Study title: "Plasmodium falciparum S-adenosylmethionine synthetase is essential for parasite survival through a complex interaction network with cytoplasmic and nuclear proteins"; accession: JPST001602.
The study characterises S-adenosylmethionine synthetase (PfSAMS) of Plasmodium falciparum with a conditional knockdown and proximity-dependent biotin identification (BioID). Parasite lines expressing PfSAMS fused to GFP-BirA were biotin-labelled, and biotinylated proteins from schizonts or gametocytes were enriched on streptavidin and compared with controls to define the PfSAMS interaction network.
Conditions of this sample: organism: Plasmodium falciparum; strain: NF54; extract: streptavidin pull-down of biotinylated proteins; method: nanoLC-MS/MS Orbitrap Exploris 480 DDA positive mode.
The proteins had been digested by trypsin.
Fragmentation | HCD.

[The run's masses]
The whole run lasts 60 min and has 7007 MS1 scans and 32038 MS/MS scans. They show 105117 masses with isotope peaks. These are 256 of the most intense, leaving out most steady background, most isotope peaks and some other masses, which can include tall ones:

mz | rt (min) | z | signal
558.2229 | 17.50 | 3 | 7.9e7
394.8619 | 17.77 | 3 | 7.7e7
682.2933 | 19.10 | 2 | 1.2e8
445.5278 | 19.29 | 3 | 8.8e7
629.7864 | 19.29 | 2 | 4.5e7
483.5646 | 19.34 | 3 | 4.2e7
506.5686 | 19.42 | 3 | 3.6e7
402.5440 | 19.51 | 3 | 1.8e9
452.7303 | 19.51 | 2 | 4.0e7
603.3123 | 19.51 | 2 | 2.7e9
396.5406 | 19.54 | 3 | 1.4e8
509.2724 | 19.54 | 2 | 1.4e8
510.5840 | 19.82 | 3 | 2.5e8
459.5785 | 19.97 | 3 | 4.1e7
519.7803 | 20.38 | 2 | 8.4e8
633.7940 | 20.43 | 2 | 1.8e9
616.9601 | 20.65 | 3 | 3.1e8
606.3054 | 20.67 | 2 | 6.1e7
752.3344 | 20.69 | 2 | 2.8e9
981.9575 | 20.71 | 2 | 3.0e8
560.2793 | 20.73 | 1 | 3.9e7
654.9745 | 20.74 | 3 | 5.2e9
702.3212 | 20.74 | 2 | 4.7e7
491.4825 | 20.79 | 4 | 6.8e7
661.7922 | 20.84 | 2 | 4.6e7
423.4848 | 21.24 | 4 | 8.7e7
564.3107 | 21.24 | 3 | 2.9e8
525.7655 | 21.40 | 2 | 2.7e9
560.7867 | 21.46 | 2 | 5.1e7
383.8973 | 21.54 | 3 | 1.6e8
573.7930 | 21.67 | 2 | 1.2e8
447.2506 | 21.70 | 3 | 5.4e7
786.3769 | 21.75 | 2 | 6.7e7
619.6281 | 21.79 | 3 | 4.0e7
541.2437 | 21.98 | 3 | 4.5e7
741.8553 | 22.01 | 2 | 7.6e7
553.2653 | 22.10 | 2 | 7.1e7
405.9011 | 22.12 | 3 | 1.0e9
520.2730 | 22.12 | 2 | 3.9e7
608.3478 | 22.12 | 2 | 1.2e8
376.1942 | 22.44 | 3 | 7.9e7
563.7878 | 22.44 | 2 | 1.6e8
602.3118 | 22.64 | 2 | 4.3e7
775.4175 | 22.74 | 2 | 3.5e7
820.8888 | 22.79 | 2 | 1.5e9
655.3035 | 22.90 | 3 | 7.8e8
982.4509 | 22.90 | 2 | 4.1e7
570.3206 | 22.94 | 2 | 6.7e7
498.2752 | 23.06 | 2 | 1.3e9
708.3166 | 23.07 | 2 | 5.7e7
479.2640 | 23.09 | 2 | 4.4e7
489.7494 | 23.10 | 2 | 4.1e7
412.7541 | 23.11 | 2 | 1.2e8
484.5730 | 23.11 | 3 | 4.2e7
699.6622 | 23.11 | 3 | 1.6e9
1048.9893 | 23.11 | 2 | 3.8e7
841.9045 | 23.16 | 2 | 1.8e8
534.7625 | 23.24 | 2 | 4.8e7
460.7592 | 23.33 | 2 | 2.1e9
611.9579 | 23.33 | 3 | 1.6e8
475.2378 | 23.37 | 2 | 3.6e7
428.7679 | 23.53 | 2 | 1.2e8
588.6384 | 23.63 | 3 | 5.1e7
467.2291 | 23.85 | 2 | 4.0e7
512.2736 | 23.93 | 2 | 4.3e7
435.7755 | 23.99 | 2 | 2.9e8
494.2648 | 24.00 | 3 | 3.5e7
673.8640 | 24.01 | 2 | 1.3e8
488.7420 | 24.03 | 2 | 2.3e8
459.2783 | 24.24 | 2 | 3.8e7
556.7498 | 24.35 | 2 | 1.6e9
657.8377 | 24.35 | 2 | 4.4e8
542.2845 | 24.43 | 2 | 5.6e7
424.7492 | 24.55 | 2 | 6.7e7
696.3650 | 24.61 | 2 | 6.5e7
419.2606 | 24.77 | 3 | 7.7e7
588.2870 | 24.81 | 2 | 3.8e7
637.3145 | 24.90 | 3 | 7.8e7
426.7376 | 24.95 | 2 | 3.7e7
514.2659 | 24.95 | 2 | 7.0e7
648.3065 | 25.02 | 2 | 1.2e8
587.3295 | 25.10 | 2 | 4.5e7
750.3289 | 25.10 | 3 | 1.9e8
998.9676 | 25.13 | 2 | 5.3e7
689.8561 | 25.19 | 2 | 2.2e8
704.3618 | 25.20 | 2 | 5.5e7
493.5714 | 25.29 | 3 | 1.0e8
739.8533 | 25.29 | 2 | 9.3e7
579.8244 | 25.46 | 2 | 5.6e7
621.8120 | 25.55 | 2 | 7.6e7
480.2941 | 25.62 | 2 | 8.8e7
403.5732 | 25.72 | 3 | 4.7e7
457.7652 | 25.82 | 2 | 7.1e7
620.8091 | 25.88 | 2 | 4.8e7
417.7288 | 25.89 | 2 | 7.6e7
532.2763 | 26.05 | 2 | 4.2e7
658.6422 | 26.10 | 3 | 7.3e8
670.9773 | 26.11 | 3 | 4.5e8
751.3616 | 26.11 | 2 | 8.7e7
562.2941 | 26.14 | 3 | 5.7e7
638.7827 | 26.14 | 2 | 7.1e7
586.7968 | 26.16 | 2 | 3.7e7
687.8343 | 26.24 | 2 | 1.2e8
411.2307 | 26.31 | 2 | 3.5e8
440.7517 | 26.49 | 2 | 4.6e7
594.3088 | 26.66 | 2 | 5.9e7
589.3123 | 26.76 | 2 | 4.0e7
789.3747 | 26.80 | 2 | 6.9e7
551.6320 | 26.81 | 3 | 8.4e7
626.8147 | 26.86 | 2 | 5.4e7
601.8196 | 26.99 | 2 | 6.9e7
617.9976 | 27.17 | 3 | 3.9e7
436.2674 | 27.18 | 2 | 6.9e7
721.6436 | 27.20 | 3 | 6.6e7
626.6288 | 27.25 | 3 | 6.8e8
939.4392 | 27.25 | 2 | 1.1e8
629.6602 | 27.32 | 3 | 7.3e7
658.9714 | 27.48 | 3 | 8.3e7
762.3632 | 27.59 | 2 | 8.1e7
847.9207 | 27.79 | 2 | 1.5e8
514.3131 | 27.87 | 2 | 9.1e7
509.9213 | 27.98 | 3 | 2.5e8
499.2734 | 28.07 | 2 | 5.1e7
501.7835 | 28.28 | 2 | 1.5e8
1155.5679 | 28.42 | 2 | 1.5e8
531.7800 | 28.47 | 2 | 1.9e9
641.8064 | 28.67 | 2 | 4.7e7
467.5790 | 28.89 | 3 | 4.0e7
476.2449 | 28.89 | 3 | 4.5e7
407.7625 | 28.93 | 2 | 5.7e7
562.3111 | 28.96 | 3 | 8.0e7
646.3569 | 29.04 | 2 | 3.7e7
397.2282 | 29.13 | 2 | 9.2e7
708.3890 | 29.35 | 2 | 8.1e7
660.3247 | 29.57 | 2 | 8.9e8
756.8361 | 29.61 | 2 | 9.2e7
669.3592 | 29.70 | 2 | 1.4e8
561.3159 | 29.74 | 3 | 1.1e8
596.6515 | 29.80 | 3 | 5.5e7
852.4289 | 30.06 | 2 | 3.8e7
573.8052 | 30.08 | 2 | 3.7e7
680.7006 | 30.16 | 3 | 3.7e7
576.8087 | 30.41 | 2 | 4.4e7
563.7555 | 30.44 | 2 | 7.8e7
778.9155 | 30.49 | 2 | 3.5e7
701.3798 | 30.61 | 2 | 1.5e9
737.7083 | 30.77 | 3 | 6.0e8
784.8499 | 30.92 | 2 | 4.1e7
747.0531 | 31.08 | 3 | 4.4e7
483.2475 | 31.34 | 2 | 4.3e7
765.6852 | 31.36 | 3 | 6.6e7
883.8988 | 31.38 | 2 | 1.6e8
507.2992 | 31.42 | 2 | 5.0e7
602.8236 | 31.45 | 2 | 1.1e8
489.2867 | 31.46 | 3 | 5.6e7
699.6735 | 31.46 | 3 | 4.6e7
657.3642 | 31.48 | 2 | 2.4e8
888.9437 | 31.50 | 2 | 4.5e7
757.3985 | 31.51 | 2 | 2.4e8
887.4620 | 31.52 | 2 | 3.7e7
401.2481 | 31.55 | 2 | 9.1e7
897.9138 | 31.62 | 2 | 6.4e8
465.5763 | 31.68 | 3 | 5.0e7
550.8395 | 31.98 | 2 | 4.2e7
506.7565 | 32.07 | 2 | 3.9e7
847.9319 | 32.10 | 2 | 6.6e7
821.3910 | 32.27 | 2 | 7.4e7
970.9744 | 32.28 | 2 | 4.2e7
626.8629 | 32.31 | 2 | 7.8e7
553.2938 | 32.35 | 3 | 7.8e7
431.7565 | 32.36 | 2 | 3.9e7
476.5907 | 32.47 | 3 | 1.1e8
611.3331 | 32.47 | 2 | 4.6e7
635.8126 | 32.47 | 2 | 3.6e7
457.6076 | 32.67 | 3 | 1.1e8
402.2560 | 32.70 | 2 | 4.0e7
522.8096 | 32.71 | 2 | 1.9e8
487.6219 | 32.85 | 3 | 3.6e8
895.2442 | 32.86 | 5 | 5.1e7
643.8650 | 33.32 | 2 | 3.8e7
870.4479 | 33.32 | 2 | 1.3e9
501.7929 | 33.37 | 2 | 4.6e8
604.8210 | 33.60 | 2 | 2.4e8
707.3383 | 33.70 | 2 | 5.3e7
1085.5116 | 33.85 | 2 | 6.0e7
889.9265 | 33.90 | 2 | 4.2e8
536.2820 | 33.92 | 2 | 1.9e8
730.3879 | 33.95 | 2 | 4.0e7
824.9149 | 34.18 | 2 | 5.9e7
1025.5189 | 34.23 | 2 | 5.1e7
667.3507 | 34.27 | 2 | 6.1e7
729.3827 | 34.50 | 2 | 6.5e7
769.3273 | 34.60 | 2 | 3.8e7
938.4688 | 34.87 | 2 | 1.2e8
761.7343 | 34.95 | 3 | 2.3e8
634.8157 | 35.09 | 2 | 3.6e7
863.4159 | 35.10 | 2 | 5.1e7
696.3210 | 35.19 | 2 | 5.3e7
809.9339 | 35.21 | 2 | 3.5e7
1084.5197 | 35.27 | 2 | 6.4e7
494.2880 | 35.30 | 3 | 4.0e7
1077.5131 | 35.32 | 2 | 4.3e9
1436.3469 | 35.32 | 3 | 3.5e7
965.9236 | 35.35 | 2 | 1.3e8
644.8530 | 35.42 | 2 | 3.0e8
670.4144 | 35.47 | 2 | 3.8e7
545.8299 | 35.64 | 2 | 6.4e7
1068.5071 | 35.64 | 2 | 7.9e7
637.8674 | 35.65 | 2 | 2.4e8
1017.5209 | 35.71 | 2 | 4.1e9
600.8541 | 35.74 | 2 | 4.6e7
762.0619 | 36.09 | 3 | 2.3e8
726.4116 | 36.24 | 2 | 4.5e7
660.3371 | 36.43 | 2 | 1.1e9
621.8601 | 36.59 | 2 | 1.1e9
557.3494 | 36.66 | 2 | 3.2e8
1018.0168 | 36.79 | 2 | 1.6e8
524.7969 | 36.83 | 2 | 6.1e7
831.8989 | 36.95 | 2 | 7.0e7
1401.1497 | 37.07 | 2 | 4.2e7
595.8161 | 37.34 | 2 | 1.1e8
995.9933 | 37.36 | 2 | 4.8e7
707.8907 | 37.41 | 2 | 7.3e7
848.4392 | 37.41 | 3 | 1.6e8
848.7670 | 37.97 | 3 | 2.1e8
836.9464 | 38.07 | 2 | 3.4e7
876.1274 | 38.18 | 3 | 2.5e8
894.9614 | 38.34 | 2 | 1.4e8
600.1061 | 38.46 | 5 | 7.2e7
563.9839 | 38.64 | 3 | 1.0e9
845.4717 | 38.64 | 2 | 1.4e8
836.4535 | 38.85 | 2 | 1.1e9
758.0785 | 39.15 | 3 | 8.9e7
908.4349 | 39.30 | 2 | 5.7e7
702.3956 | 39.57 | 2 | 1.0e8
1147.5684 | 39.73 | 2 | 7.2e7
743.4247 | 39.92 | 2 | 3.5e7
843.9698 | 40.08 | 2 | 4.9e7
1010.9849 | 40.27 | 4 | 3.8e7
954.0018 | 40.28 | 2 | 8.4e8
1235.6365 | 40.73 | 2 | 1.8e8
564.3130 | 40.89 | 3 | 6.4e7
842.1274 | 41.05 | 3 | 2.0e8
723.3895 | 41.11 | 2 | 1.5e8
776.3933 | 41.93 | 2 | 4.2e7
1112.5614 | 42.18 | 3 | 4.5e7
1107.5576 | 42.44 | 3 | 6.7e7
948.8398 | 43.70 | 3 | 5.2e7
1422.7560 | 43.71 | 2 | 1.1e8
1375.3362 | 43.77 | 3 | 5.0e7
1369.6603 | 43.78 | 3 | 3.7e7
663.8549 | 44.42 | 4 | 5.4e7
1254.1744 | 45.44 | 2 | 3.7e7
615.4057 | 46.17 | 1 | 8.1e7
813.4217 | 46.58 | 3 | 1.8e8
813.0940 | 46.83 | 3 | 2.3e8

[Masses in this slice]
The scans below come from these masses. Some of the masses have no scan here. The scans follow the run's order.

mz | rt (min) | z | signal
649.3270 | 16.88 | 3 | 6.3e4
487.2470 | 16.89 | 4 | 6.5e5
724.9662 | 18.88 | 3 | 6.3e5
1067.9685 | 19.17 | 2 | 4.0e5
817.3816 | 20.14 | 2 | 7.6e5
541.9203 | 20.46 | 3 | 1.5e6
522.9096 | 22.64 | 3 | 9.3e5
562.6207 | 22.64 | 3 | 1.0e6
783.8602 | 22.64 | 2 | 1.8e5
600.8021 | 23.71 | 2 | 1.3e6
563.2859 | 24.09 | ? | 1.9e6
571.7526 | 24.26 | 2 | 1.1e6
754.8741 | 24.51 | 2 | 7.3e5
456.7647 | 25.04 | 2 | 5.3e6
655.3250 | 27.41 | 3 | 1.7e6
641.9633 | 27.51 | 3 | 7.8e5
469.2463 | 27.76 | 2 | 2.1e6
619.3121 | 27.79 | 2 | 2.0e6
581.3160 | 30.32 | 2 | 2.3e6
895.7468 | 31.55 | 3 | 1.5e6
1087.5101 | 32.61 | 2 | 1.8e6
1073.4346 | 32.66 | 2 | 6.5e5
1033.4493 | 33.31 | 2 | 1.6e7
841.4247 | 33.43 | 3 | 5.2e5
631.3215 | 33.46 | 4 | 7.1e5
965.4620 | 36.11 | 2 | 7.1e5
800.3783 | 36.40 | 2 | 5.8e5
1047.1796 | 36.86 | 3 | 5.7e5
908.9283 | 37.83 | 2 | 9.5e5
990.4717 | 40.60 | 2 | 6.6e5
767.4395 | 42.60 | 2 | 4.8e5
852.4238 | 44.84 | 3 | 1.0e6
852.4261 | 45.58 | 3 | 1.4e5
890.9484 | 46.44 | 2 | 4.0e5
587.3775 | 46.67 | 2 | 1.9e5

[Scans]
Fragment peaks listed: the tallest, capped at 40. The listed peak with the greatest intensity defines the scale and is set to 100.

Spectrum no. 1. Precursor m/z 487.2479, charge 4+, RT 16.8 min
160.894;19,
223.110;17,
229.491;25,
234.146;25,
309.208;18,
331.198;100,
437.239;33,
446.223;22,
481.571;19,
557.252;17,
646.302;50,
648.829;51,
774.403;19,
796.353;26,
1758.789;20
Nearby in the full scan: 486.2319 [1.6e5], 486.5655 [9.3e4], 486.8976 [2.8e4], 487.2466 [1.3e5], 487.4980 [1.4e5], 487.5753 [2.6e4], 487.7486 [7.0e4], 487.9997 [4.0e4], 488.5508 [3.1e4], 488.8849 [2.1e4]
First choice: ILKDEETEDVKAEDPSK (strong)
Annotation: 234.146: y2, 331.198: y3, 446.223: y4, 646.302: y6, 774.403: y7, 437.239: y8++, 796.353: y14++, 557.252: y5-H2O

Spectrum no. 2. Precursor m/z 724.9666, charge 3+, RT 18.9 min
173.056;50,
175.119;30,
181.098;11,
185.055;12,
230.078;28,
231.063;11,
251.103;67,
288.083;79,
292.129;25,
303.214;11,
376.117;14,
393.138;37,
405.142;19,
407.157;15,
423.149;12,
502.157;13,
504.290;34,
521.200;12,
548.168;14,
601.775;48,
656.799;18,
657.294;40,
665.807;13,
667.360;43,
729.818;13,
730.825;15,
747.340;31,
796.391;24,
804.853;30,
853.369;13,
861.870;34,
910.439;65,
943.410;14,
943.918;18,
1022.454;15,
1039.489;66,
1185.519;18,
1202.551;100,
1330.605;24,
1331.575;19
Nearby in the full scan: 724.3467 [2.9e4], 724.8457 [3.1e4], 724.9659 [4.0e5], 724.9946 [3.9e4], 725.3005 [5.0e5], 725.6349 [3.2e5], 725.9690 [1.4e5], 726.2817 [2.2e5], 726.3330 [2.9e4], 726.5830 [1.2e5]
First choice: GDDYNDYQYENEYSNKR (very strong)
Annotation: 175.119: y1, 303.214: y2, 504.290: y4, 667.360: y5, 796.391: y6, 910.439: y7, 1039.489: y8, 1202.551: y9, 601.775: y9++, 1330.605: y10, 665.807: y10++, 747.340: y11++, 804.853: y12++, 861.870: y13++, 943.410: y14++, 173.056: b2, 288.083: b3, 1022.454: y8-NH3, 1185.519: y9-NH3, 656.799: y10-H2O++, 657.294: y10-NH3++, 853.369: y13-NH3++, 548.168: b5-NH3, 230.078: ND internal, 231.063: DD internal, 251.103: YS internal, 292.129: YQ internal, 393.138: DYN internal, 407.157: DYQ internal, 521.200: NDYQ internal, 943.918: y14++ M+1

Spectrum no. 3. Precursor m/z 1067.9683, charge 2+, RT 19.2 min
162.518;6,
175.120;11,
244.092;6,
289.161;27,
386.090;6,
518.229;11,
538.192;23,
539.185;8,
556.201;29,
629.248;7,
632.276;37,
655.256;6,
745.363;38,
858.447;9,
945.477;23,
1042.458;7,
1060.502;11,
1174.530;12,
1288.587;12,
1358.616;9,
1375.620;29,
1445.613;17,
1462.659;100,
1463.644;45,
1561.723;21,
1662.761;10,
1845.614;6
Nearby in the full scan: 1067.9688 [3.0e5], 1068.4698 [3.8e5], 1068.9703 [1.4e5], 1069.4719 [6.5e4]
First choice: ENDNTVSSNNDSIINNDNR (very strong)
Annotation: 175.120: y1, 289.161: y2, 518.229: y4, 632.276: y5, 745.363: y6, 858.447: y7, 945.477: y8, 1060.502: y9, 1174.530: y10, 1288.587: y11, 1375.620: y12, 1462.659: y13, 1561.723: y14, 1662.761: y15, 244.092: b2, 1358.616: y12-NH3, 1445.613: y13-NH3, 556.201: b5-H2O, 655.256: b6-H2O

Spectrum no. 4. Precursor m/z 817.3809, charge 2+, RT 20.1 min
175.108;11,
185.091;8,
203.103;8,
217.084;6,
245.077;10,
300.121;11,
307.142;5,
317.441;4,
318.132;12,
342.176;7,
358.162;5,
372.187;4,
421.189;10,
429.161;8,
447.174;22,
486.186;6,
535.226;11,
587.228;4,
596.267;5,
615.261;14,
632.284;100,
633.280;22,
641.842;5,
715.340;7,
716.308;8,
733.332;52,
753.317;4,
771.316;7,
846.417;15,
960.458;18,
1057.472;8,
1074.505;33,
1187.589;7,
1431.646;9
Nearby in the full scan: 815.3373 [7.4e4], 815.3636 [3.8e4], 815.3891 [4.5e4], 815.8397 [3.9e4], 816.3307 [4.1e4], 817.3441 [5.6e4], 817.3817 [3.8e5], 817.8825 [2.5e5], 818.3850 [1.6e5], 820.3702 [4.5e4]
First choice: TTDEINNITPNNC[Carbamidomethyl]K (very strong)
Annotation: 307.142: y2, 421.189: y3, 535.226: y4, 632.284: y5, 733.332: y6, 846.417: y7, 960.458: y8, 1074.505: y9, 1187.589: y10, 1431.646: y12, 203.103: b2, 318.132: b3, 447.174: b4, 615.261: y5-NH3, 716.308: y6-NH3, 1057.472: y9-NH3, 185.091: b2-H2O, 300.121: b3-H2O, 429.161: b4-H2O, 771.316: b7-NH3, 175.108: a2, 217.084: TD internal, 245.077: DE internal, 342.176: INN internal, 358.162: DEI internal

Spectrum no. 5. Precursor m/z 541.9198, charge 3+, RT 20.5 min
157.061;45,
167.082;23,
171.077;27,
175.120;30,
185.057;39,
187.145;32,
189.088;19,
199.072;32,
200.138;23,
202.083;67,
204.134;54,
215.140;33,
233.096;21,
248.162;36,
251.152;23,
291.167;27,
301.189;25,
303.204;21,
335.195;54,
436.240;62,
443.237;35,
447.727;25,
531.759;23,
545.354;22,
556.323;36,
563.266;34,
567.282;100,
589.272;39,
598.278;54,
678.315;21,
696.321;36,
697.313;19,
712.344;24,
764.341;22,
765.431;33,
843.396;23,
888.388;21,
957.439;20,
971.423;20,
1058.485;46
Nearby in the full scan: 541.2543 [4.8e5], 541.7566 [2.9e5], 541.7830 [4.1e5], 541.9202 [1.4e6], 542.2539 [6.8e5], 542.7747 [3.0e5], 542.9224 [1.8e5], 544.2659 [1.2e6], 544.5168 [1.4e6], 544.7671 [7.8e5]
First choice: SNNIHTNFEMTSTK (very strong)
Annotation: 248.162: y2, 335.195: y3, 436.240: y4, 567.282: y5, 696.321: y6, 843.396: y7, 957.439: y8, 1058.485: y9, 598.278: y10++, 202.083: b2, 678.315: y6-H2O, 589.272: y10-H2O++, 185.057: b2-NH3, 764.341: b7-NH3, 171.077: TS-H2O internal, 189.088: TS internal, 233.096: MT internal, 251.152: IH internal

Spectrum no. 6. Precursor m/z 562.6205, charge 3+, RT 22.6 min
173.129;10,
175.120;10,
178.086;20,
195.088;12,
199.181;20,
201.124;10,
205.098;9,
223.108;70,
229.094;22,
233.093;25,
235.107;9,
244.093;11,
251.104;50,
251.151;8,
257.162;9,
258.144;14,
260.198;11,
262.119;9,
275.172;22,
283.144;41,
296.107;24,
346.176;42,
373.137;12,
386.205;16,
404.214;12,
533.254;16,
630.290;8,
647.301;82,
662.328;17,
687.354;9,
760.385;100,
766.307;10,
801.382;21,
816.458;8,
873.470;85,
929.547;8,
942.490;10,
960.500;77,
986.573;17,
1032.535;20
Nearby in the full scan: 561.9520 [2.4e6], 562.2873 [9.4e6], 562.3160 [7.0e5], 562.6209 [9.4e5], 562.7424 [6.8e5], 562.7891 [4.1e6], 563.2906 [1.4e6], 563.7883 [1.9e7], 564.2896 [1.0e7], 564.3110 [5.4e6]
First choice: YFNNISDNKDNVIK selected as M+2 (weak)
Annotation: 260.198: y2, 1032.535: y9, 687.354: y12++, 283.144: a2

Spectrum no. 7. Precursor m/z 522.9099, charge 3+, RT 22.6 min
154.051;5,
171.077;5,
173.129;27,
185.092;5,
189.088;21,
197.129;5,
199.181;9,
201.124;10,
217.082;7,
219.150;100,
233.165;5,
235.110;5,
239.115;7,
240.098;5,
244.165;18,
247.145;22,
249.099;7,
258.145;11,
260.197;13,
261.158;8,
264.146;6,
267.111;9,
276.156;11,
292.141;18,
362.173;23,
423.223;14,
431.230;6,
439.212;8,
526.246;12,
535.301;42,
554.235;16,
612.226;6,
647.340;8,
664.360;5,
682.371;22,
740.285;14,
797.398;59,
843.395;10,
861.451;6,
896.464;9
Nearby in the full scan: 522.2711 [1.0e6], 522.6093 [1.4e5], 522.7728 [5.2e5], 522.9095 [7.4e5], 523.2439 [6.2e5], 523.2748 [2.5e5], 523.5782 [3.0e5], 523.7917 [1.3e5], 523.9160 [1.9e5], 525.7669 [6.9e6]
First choice: SEEHEQYQLFEK (very strong)
Annotation: 276.156: y2, 423.223: y3, 664.360: y5, 217.082: b2, 612.226: b5, 740.285: b6, 258.145: y2-H2O, 647.340: y5-NH3, 189.088: a2
Probable co-eluting peptide: FVDFPGHPK (2+, m/z 522.27): 244.165: y2, 247.145: b2, 362.173: b3, 535.301: y5, 682.371: y6, 797.398: y7, 896.464: y8

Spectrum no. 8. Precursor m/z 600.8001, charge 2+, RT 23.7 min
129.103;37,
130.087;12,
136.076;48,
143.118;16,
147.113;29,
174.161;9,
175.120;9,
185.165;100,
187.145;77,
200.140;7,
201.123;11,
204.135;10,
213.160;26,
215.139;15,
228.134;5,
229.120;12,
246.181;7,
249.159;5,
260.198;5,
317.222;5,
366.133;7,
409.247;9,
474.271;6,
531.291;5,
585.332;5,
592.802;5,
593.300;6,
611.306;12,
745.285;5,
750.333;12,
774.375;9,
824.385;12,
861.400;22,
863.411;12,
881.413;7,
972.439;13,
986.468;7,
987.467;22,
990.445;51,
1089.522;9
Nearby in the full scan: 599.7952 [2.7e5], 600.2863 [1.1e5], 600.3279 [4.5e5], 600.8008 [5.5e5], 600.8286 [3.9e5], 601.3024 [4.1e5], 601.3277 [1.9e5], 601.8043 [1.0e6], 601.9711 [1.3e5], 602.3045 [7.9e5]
First choice: TLYDNNYLGK (strong)
Annotation: 147.113: y1, 204.135: y2, 317.222: y3, 986.468: y8, 215.139: b2, 129.103: y1-H2O, 130.087: y1-NH3, 187.145: a2, 136.076: Y immonium

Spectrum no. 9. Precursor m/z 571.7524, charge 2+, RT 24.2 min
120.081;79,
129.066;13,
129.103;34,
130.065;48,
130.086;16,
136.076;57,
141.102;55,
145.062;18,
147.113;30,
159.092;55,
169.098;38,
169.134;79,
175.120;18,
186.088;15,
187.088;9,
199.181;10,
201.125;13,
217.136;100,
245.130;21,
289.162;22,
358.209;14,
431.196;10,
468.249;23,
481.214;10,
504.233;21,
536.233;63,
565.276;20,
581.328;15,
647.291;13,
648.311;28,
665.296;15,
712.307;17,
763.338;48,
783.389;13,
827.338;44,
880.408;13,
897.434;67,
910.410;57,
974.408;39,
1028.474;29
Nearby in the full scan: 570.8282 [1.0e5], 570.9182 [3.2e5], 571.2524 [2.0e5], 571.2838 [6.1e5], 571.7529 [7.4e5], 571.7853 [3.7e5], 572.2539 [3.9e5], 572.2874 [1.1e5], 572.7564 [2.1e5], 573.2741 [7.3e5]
First choice: APFDM[Oxidation]FENR (very strong)
Annotation: 175.120: y1, 289.162: y2, 565.276: y4, 712.307: y5, 827.338: y6, 974.408: y7, 536.233: y8++, 169.098: b2, 431.196: b4, 648.311: y5-CH4SO, 763.338: y6-CH4SO, 910.410: y7-CH4SO, 504.233: y8-CH4SO++, 141.102: a2, 120.081: F immonium

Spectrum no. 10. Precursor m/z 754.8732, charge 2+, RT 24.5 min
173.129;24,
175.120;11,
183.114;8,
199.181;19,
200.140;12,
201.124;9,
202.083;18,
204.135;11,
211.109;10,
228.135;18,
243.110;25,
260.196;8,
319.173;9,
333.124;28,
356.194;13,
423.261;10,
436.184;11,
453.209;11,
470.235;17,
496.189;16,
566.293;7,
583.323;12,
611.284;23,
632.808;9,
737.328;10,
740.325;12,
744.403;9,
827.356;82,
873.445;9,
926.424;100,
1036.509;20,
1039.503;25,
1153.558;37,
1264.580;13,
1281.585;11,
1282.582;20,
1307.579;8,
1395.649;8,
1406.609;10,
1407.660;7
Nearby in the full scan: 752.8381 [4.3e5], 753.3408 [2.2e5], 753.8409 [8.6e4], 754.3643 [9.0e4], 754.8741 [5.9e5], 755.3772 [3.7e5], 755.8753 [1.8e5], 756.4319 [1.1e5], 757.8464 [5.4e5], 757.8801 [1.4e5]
First choice: LNQNIVSEYESGR (very strong)
Annotation: 175.120: y1, 319.173: y3, 611.284: y5, 740.325: y6, 827.356: y7, 926.424: y8, 1039.503: y9, 1153.558: y10, 1395.649: y12, 228.135: b2, 356.194: b3, 470.235: b4, 583.323: b5, 1264.580: y11-NH3, 211.109: b2-NH3, 453.209: b4-NH3, 566.293: b5-NH3, 200.140: a2, 243.110: NQ internal

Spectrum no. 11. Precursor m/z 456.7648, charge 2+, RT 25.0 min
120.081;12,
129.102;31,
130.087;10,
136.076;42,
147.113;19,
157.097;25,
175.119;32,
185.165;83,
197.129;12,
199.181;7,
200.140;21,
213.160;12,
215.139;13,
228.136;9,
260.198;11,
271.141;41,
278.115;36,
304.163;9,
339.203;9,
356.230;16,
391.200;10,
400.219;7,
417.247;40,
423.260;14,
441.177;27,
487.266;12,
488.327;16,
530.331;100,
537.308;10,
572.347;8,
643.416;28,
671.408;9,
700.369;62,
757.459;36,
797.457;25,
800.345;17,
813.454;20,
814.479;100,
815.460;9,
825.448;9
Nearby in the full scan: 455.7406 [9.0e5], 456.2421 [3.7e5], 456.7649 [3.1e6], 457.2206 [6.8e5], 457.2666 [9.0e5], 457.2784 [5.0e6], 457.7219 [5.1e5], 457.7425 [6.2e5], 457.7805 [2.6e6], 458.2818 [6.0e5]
First choice: VIYNYLK (very strong)
Annotation: 147.113: y1, 260.198: y2, 423.260: y3, 537.308: y4, 700.369: y5, 813.454: y6, 213.160: b2, 129.102: y1-H2O, 130.087: y1-NH3, 185.165: a2, 391.200: IYN internal, 441.177: YNY internal, 136.076: Y immonium
Probable co-eluting peptide: VGNIILER (2+, m/z 457.28): 157.097: b2, 175.119: y1, 271.141: b3, 304.163: y2, 417.247: y3, 530.331: y4, 643.416: y5, 757.459: y6, 814.479: y7

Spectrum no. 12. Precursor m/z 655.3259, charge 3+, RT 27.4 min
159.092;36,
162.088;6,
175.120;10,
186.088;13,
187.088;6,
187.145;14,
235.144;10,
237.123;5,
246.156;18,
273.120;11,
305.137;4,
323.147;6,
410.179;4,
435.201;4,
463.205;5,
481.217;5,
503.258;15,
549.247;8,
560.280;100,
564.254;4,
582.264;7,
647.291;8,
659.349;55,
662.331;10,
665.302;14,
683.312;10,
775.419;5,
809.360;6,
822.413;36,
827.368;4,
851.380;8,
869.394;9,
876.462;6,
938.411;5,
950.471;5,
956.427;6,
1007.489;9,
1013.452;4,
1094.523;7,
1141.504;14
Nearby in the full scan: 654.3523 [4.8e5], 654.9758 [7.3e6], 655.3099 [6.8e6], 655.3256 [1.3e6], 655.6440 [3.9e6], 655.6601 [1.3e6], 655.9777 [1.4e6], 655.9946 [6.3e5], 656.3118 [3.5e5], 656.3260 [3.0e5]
First choice: TYSHSVLNDATLLC[Carbamidomethyl]QNK (strong)
Annotation: 549.247: y4, 662.331: y5, 775.419: y6, 876.462: y7, 237.123: a2
Probable co-eluting peptide: NAHSATTWSGQYVGGAEAR (3+, m/z 654.98): 175.120: y1, 186.088: b2, 246.156: y2, 323.147: b3, 410.179: b4, 481.217: b5, 503.258: y5, 560.280: y6, 582.264: b6, 659.349: y7, 683.312: b7, 822.413: y8, 869.394: b8, 950.471: y9, 956.427: b9, 1007.489: y10, 1094.523: y11, 1141.504: b11

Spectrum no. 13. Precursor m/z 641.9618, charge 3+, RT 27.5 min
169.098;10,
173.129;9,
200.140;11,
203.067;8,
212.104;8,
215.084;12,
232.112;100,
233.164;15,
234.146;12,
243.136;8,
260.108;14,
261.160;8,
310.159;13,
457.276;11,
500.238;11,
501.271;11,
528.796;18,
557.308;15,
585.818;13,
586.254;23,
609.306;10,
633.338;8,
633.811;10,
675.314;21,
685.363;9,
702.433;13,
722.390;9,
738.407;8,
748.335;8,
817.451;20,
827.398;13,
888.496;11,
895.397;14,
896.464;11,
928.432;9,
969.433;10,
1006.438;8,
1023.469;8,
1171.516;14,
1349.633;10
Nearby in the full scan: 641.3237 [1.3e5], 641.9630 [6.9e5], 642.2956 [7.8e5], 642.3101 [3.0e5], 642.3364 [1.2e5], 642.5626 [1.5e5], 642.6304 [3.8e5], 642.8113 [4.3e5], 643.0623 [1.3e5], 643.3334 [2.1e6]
First choice: C[Carbamidomethyl]VDSLGGDFNHINNFSK (strong)
Annotation: 234.146: y2, 609.306: y5, 722.390: y6, 1349.633: y12, 675.314: y12++, 260.108: b2, 232.112: a2

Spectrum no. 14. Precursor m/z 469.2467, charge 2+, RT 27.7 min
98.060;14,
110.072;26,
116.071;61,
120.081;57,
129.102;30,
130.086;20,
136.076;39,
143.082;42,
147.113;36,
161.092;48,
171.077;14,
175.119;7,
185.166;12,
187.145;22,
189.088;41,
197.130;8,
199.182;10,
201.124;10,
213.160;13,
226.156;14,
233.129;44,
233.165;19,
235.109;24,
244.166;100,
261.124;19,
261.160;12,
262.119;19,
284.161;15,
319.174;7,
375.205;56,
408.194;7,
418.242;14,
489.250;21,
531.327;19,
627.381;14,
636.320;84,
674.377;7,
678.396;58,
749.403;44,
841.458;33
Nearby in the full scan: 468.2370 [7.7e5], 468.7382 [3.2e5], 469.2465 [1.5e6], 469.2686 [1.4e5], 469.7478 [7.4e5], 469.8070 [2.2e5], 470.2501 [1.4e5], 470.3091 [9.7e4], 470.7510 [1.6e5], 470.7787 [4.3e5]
First choice: STIFNMPK (very strong)
Annotation: 147.113: y1, 244.166: y2, 375.205: y3, 489.250: y4, 636.320: y5, 749.403: y6, 189.088: b2, 129.102: y1-H2O, 130.086: y1-NH3, 226.156: y2-H2O, 171.077: b2-H2O, 284.161: b3-H2O, 161.092: a2, 233.165: IF-CO internal, 261.160: IF internal, 262.119: FN internal, 120.081: F immonium

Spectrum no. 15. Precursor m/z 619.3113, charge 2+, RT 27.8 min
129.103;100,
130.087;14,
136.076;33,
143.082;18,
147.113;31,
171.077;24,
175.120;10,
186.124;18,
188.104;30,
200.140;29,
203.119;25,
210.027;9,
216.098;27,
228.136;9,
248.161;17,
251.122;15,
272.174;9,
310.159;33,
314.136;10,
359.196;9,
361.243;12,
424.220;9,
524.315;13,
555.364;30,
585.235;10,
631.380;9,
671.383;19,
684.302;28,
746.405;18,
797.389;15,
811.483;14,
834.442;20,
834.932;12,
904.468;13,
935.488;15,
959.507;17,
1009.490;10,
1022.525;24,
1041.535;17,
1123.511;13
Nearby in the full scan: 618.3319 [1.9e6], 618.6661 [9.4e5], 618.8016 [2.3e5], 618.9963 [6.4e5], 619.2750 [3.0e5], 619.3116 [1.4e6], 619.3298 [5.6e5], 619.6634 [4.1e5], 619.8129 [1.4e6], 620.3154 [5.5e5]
First choice: NTSTYFYLTK (very strong)
Annotation: 147.113: y1, 248.161: y2, 361.243: y3, 524.315: y4, 671.383: y5, 834.442: y6, 935.488: y7, 1022.525: y8, 216.098: b2, 129.103: y1-H2O, 130.087: y1-NH3, 188.104: a2, 136.076: Y immonium

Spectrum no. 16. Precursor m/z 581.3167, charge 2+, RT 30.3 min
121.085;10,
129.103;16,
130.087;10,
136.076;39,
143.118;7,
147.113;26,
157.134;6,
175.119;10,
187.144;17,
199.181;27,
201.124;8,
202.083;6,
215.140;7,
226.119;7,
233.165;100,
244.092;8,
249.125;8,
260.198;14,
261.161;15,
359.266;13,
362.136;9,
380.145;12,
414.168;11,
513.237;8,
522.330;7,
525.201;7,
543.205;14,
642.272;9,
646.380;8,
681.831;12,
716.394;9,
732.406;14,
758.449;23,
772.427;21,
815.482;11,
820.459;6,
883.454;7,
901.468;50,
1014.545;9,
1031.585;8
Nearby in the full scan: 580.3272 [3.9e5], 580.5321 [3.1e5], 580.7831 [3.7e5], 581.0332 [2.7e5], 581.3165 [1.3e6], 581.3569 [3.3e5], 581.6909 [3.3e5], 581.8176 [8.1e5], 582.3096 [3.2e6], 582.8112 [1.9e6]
First choice: FIESYYVIK (very strong)
Annotation: 147.113: y1, 260.198: y2, 359.266: y3, 522.330: y4, 772.427: y6, 901.468: y7, 1014.545: y8, 261.161: b2, 129.103: y1-H2O, 130.087: y1-NH3, 883.454: y7-H2O, 233.165: a2, 362.136: ESY-H2O internal, 380.145: ESY internal, 414.168: SYY internal, 513.237: SYYV internal, 136.076: Y immonium

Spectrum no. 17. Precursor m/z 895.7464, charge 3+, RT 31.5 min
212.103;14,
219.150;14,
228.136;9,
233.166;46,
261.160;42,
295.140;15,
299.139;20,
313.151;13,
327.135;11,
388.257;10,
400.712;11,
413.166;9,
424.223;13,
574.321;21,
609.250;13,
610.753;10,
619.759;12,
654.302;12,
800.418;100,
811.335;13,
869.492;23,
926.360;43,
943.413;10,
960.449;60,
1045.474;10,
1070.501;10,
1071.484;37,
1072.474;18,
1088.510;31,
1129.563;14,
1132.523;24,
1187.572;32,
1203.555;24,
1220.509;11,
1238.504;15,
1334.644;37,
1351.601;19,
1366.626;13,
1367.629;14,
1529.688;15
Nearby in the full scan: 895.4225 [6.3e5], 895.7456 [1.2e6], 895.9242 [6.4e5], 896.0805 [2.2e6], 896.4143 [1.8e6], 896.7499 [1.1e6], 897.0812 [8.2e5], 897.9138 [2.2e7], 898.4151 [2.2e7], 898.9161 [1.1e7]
First choice: SKDYDAMDPNTLFVQC[Carbamidomethyl]PEGELQK (very strong)
Annotation: 388.257: y3, 574.321: y5, 800.418: y7, 400.712: y7++, 960.449: y8, 1088.510: y9, 1187.572: y10, 1334.644: y11, 609.250: b5, 811.335: b7, 926.360: b8, 1238.504: b11, 619.759: b11++, 1351.601: b12, 943.413: b16++, 1070.501: y9-H2O, 1071.484: y9-NH3, 313.151: b3-H2O, 610.753: b11-H2O++, 212.103: PN internal, 228.136: VQ internal, 413.166: PEGE internal
Probable co-eluting peptide: FIYYASGDSYEYLAK (2+, m/z 895.42): 261.160: b2, 424.223: b3, 1132.523: y10, 1203.555: y11, 1366.626: y12, 1529.688: y13

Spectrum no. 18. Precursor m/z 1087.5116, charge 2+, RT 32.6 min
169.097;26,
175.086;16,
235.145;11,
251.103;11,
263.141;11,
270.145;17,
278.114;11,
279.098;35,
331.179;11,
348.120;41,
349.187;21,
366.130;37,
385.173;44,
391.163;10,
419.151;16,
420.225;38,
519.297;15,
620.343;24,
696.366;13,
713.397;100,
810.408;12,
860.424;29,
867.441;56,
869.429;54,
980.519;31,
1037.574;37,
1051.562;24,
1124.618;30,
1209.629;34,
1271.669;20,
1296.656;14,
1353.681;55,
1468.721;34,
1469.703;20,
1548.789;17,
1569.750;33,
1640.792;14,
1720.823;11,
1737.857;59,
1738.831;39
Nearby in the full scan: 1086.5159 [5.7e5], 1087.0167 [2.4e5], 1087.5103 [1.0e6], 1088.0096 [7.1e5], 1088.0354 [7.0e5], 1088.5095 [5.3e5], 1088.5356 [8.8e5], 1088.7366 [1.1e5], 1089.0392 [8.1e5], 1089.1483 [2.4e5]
First choice: no reliable match

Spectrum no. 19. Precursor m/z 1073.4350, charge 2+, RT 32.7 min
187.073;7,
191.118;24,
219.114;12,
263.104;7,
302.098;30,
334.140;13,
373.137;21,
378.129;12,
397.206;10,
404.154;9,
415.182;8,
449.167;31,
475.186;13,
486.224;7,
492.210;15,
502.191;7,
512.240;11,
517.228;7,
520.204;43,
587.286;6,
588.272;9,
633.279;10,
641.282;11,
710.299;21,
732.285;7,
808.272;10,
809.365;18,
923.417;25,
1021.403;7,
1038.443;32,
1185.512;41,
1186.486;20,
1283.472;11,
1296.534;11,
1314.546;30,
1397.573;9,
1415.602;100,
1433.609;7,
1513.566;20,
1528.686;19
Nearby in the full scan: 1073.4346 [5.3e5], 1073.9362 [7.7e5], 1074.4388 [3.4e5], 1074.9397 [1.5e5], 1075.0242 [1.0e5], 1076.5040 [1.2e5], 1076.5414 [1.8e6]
First choice: AFDDAITEFDNVS[Phospho]EDSYK (very strong)
Annotation: 397.206: y3, 512.240: y4, 641.282: y5, 808.272: y6, 1021.403: y8, 1283.472: y10, 1513.566: y12, 219.114: b2, 334.140: b3, 449.167: b4, 520.204: b5, 633.279: b6, 710.299: y6-H3PO4, 809.365: y7-H3PO4, 923.417: y8-H3PO4, 1038.443: y9-H3PO4, 1185.512: y10-H3PO4, 1314.546: y11-H3PO4, 1415.602: y12-H3PO4, 1528.686: y13-H3PO4, 502.191: b5-H2O, 191.118: a2, 492.210: a5, 187.073: DA internal, 263.104: FD internal, 302.098: DDA internal, 378.129: FDD internal, 415.182: DDAI internal

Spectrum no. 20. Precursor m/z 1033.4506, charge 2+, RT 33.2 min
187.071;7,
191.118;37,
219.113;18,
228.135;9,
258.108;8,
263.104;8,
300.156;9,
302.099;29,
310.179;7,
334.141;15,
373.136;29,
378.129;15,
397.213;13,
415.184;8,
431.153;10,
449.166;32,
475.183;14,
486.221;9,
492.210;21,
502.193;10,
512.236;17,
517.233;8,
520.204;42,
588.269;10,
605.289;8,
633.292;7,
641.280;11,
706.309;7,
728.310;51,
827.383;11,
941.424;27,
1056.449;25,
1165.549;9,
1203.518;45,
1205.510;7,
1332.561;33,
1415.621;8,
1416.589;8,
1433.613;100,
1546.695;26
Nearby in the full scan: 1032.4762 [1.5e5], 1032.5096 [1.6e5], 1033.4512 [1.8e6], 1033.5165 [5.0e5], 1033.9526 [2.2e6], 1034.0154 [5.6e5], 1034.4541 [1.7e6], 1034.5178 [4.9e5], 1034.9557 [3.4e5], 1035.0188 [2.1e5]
Compared with scan 19, this peptide measures about 79.97 Da lighter. The peaks in common include scan 19's b2, b3, b4, b5, b6, y3, y4 and y5. Moved by the same mass: that scan's y6 to 728.310, y8 to 941.424, y10 to 1203.518, y12 to 1433.613.
First choice: AFDDAITEFDNVSEDSYK (very strong)
Annotation: 310.179: y2, 397.213: y3, 512.236: y4, 641.280: y5, 728.310: y6, 827.383: y7, 941.424: y8, 1056.449: y9, 1203.518: y10, 1332.561: y11, 1433.613: y12, 1546.695: y13, 219.113: b2, 334.141: b3, 449.166: b4, 520.204: b5, 633.292: b6, 1416.589: y12-NH3, 431.153: b4-H2O, 502.193: b5-H2O, 191.118: a2, 492.210: a5, 187.071: DA internal, 263.104: FD internal, 300.156: DAI internal, 302.099: DDA internal, 378.129: FDD internal, 415.184: DDAI internal

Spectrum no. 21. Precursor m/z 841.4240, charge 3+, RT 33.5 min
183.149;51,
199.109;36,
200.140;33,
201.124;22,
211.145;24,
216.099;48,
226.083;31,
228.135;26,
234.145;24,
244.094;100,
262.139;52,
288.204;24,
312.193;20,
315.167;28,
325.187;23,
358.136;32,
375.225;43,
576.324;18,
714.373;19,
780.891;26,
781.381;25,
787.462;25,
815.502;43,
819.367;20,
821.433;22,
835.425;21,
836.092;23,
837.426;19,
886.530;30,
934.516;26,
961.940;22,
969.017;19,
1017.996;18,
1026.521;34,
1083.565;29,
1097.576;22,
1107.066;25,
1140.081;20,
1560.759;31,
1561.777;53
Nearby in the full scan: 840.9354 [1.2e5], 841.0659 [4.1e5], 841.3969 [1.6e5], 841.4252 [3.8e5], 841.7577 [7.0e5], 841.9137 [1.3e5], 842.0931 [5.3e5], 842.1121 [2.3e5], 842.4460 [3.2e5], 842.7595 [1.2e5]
First choice: NENLDSTHLAEFHQVEGLIIDK (very strong)
Annotation: 262.139: y2, 375.225: y3, 787.462: y7, 886.530: y8, 576.324: y10++, 714.373: y12++, 969.017: y17++, 1026.521: y18++, 1140.081: y20++, 244.094: b2, 358.136: b3, 1017.996: b18++, 226.083: b2-H2O, 216.099: a2, 835.425: prec-H2O+++, 200.140: NL-CO internal, 228.135: NL internal

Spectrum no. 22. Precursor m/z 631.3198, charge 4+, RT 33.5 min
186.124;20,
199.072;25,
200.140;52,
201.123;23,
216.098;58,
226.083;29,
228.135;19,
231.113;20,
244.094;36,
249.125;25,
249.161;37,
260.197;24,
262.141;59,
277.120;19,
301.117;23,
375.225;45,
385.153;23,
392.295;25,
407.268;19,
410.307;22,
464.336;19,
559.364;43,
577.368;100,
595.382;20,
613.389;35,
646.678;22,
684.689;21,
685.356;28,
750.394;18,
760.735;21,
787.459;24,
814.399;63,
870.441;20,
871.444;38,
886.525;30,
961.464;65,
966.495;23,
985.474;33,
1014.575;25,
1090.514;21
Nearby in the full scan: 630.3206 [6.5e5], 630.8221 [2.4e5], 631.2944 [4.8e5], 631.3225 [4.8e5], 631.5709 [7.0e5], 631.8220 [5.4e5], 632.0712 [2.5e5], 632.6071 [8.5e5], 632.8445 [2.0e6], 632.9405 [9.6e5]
Same neutral mass as scan 21, at another charge and at about the same time. Shared peaks include that scan's b2, y2, y3, y7 and y8.
First choice: NENLDSTHLAEFHQVEGLIIDK (strong)
Annotation: 262.141: y2, 375.225: y3, 787.459: y7, 886.525: y8, 684.689: y18+++, 244.094: b2, 226.083: b2-H2O, 216.098: a2
Probable co-eluting peptide: GNEFEDYFLK (2+, m/z 631.29): 260.197: y2, 301.117: b3, 407.268: y3, 685.356: y5, 814.399: y6, 961.464: y7, 1090.514: y8

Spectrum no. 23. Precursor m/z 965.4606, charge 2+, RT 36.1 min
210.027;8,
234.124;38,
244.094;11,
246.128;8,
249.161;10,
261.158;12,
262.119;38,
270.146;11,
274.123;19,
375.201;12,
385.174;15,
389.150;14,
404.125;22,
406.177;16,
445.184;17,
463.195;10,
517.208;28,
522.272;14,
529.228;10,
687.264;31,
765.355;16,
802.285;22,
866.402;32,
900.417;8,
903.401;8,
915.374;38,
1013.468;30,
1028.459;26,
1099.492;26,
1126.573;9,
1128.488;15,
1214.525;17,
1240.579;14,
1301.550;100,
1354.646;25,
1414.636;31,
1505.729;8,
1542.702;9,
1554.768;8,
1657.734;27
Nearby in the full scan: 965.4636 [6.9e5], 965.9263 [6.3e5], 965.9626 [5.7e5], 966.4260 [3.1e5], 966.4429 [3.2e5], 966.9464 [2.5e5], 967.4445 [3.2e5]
First choice: NFNSINNLFTNEFNNK (very strong)
Annotation: 261.158: y2, 375.201: y3, 522.272: y4, 765.355: y6, 866.402: y7, 1013.468: y8, 1126.573: y9, 1240.579: y10, 1354.646: y11, 1554.768: y13, 262.119: b2, 463.195: b4, 445.184: b4-H2O, 900.417: b8-NH3, 234.124: a2

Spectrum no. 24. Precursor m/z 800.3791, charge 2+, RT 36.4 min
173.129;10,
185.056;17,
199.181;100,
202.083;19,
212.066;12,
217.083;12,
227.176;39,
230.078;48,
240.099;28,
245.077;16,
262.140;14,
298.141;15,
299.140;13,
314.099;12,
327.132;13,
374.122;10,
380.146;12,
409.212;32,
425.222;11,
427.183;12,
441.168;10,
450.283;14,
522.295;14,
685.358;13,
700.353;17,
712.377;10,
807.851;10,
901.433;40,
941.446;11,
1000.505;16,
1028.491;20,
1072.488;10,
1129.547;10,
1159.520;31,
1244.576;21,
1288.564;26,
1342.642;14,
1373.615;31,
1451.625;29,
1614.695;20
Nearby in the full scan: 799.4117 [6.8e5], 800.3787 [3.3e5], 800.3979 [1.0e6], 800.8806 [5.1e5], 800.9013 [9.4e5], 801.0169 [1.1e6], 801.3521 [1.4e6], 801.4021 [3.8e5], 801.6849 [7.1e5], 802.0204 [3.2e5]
First choice: EQSNINDVFQFMK (strong)
Annotation: 425.222: y3, 700.353: y5, 1028.491: y8, 1342.642: y11, 240.099: b2-H2O, 327.132: b3-H2O, 441.168: b4-H2O
Probable co-eluting peptide: LLEDEVSEYIFDK (2+, m/z 800.40): 227.176: b2, 262.140: y2, 522.295: y4, 685.358: y5, 901.433: y7, 1000.505: y8, 1129.547: y9, 1244.576: y10, 1373.615: y11

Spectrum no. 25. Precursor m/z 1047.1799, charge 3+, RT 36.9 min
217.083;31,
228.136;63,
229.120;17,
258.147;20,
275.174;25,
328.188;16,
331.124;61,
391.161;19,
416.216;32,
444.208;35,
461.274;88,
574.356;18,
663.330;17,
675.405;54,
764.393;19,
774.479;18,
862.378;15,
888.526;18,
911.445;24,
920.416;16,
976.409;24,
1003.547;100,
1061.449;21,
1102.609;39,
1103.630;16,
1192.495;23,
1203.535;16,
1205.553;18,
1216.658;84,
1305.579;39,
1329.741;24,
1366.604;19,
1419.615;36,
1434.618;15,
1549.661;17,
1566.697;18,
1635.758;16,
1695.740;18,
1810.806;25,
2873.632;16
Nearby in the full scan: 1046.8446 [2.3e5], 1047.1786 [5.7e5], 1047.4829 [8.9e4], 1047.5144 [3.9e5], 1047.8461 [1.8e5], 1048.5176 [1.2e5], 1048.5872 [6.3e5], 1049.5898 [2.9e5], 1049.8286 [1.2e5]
First choice: TDNIYTSEHMLNFENINVDNVTISVQK selected as M+1 (very strong)
Annotation: 275.174: y2, 461.274: y4, 574.356: y5, 675.405: y6, 774.479: y7, 888.526: y8, 1003.547: y9, 1102.609: y10, 1216.658: y11, 1329.741: y12, 217.083: b2, 331.124: b3, 444.208: b4, 1061.449: b9, 1192.495: b10, 1305.579: b11, 1419.615: b12, 1566.697: b13, 1695.740: b14, 258.147: y2-NH3, 1549.661: b13-NH3, 416.216: a4, 228.136: NI internal, 391.161: NFE internal

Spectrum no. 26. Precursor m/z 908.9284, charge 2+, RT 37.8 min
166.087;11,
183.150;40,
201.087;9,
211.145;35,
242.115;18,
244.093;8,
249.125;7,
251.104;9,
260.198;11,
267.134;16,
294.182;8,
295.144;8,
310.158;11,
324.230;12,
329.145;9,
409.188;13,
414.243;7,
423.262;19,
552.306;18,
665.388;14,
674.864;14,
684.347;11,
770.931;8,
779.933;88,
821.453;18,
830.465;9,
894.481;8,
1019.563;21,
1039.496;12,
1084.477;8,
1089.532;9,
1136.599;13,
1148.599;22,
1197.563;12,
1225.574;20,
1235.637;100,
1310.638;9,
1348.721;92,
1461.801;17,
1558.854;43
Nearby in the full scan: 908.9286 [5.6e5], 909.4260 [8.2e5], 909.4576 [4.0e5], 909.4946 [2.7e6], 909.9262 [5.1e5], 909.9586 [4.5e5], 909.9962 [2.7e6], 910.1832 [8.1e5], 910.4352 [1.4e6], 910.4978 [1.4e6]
First choice: not identified

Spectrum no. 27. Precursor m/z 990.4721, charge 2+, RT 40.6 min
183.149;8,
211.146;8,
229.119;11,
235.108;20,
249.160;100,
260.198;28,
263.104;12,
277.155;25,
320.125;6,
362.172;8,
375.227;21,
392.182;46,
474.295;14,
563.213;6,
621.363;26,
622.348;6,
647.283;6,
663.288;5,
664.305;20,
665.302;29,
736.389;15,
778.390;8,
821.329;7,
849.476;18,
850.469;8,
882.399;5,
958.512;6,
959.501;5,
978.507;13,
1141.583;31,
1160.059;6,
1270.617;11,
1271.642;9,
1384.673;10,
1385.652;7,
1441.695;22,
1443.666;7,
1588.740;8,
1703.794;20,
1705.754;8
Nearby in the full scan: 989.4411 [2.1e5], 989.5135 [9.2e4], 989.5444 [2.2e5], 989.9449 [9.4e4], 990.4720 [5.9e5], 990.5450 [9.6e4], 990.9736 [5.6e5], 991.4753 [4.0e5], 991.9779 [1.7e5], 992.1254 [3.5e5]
First choice: YIDFGNEYELDFVDIK (very strong)
Annotation: 260.198: y2, 375.227: y3, 474.295: y4, 621.363: y5, 736.389: y6, 849.476: y7, 978.507: y8, 1141.583: y9, 1270.617: y10, 1384.673: y11, 1441.695: y12, 1588.740: y13, 1703.794: y14, 277.155: b2, 392.182: b3, 249.160: a2, 229.119: ID internal, 235.108: DF-CO internal, 263.104: DF internal, 320.125: DFG internal, 362.172: DFV internal

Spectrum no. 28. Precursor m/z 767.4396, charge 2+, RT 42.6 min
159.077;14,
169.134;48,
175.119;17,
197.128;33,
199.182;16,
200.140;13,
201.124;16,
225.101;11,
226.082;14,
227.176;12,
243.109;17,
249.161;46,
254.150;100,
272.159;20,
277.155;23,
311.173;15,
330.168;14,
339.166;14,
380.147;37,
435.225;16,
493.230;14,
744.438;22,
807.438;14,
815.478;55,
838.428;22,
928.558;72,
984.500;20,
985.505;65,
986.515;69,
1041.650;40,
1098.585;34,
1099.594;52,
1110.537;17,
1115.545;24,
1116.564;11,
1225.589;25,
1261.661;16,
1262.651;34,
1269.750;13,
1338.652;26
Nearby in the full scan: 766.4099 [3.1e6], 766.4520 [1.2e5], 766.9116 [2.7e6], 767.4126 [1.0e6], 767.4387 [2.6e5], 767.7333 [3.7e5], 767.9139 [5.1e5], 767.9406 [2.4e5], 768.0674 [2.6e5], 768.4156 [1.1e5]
First choice: YTDLLIANLLTQR (very strong)
Annotation: 175.119: y1, 744.438: y6, 815.478: y7, 928.558: y8, 1041.650: y9, 1269.750: y11, 380.147: b3, 493.230: b4, 330.168: TDL internal

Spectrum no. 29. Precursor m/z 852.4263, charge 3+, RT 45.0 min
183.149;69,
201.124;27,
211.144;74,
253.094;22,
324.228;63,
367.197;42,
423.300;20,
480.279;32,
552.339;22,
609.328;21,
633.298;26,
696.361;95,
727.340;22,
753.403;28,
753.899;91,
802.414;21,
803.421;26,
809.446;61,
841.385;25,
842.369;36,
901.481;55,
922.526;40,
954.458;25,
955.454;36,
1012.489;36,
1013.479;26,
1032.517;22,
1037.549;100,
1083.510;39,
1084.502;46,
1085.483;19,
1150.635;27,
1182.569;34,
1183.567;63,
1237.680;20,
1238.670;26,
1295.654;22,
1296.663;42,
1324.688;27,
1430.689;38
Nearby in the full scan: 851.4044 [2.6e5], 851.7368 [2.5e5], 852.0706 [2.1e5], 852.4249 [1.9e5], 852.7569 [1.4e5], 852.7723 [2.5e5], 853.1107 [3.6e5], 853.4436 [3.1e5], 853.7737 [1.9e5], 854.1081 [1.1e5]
First choice: DHAFLTVNNIFTEEMIQEYIK (weak)
Annotation: 1182.569: y9, 1430.689: y11, 253.094: b2, 1012.489: b9, 633.298: y10-H2O++

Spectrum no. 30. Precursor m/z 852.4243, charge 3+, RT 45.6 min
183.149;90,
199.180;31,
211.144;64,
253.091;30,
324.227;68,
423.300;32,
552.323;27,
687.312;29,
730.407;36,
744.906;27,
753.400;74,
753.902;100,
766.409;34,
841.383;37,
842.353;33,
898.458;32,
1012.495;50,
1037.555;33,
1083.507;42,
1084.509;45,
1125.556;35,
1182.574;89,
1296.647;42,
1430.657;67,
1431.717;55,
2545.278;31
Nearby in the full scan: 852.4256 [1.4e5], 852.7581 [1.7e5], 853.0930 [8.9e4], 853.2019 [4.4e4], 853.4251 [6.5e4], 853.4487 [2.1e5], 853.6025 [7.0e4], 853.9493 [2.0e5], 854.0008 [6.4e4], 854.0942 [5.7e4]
First choice: DHAFLTVNNIFTEEMIQEYIK (strong)
Annotation: 1182.574: y9, 253.091: b2, 898.458: b8, 1012.495: b9, 1125.556: b10

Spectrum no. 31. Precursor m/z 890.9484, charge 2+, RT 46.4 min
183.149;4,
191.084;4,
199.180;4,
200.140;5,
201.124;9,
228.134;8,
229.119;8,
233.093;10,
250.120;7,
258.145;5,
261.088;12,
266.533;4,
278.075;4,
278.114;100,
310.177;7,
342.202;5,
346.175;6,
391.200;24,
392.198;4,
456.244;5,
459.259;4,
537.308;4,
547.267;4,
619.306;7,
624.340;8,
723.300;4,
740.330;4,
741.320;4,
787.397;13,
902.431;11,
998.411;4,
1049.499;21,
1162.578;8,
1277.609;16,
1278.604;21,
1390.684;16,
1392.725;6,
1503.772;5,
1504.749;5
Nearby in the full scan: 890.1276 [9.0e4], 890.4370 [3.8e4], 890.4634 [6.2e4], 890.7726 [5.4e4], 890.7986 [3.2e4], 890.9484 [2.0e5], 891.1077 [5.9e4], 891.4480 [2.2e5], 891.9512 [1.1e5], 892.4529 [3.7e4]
First choice: YNILDIFDYSNLYK (very strong)
Annotation: 310.177: y2, 537.308: y4, 624.340: y5, 787.397: y6, 902.431: y7, 1049.499: y8, 1162.578: y9, 1277.609: y10, 1390.684: y11, 1503.772: y12, 278.114: b2, 391.200: b3, 619.306: b5, 261.088: b2-NH3, 250.120: a2, 200.140: NI-CO internal, 201.124: LD-CO internal, 228.134: NI internal, 229.119: LD internal, 342.202: ILD internal, 456.244: NILD internal, 1278.604: y10 M+1

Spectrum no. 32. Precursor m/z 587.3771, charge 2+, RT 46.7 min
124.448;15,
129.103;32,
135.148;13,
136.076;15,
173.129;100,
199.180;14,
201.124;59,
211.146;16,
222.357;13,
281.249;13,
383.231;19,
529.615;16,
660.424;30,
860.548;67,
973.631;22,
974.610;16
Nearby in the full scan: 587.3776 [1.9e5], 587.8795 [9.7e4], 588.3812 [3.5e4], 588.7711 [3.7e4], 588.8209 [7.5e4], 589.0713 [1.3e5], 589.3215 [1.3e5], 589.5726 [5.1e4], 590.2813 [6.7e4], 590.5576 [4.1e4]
First choice: SIISLISTIVK (moderate)
Annotation: 660.424: y6, 860.548: y8, 973.631: y9, 201.124: b2, 129.103: y1-H2O, 383.231: b4-H2O, 173.129: a2

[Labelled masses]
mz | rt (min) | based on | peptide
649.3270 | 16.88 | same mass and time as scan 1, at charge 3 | ILKDEETEDVKAEDPSK
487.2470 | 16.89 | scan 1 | ILKDEETEDVKAEDPSK
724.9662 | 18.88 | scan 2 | GDDYNDYQYENEYSNKR
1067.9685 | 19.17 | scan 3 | ENDNTVSSNNDSIINNDNR
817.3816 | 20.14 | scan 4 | TTDEINNITPNNC[Carbamidomethyl]K
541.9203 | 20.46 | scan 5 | SNNIHTNFEMTSTK
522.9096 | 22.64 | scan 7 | SEEHEQYQLFEK
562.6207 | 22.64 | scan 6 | YFNNISDNKDNVIK selected as M+2 (uncertain)
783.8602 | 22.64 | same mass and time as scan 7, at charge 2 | SEEHEQYQLFEK
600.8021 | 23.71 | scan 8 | TLYDNNYLGK
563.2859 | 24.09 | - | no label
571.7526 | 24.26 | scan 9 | APFDM[Oxidation]FENR
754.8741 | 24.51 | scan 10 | LNQNIVSEYESGR
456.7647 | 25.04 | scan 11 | VIYNYLK
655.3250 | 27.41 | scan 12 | TYSHSVLNDATLLC[Carbamidomethyl]QNK
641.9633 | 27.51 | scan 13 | C[Carbamidomethyl]VDSLGGDFNHINNFSK
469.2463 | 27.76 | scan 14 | STIFNMPK
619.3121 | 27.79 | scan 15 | NTSTYFYLTK
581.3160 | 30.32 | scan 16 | FIESYYVIK
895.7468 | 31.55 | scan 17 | SKDYDAMDPNTLFVQC[Carbamidomethyl]PEGELQK
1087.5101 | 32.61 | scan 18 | no label
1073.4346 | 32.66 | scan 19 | AFDDAITEFDNVS[Phospho]EDSYK
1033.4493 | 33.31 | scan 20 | AFDDAITEFDNVSEDSYK
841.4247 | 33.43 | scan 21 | NENLDSTHLAEFHQVEGLIIDK
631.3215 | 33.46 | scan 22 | NENLDSTHLAEFHQVEGLIIDK
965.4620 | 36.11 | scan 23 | NFNSINNLFTNEFNNK
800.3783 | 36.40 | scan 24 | EQSNINDVFQFMK
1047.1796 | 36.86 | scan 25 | TDNIYTSEHMLNFENINVDNVTISVQK selected as M+1
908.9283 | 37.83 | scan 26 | no label
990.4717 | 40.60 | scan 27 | YIDFGNEYELDFVDIK
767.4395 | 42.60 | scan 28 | YTDLLIANLLTQR
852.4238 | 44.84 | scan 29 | DHAFLTVNNIFTEEMIQEYIK (uncertain)
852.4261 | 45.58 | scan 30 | DHAFLTVNNIFTEEMIQEYIK
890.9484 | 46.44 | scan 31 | YNILDIFDYSNLYK
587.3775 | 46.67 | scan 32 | SIISLISTIVK (uncertain)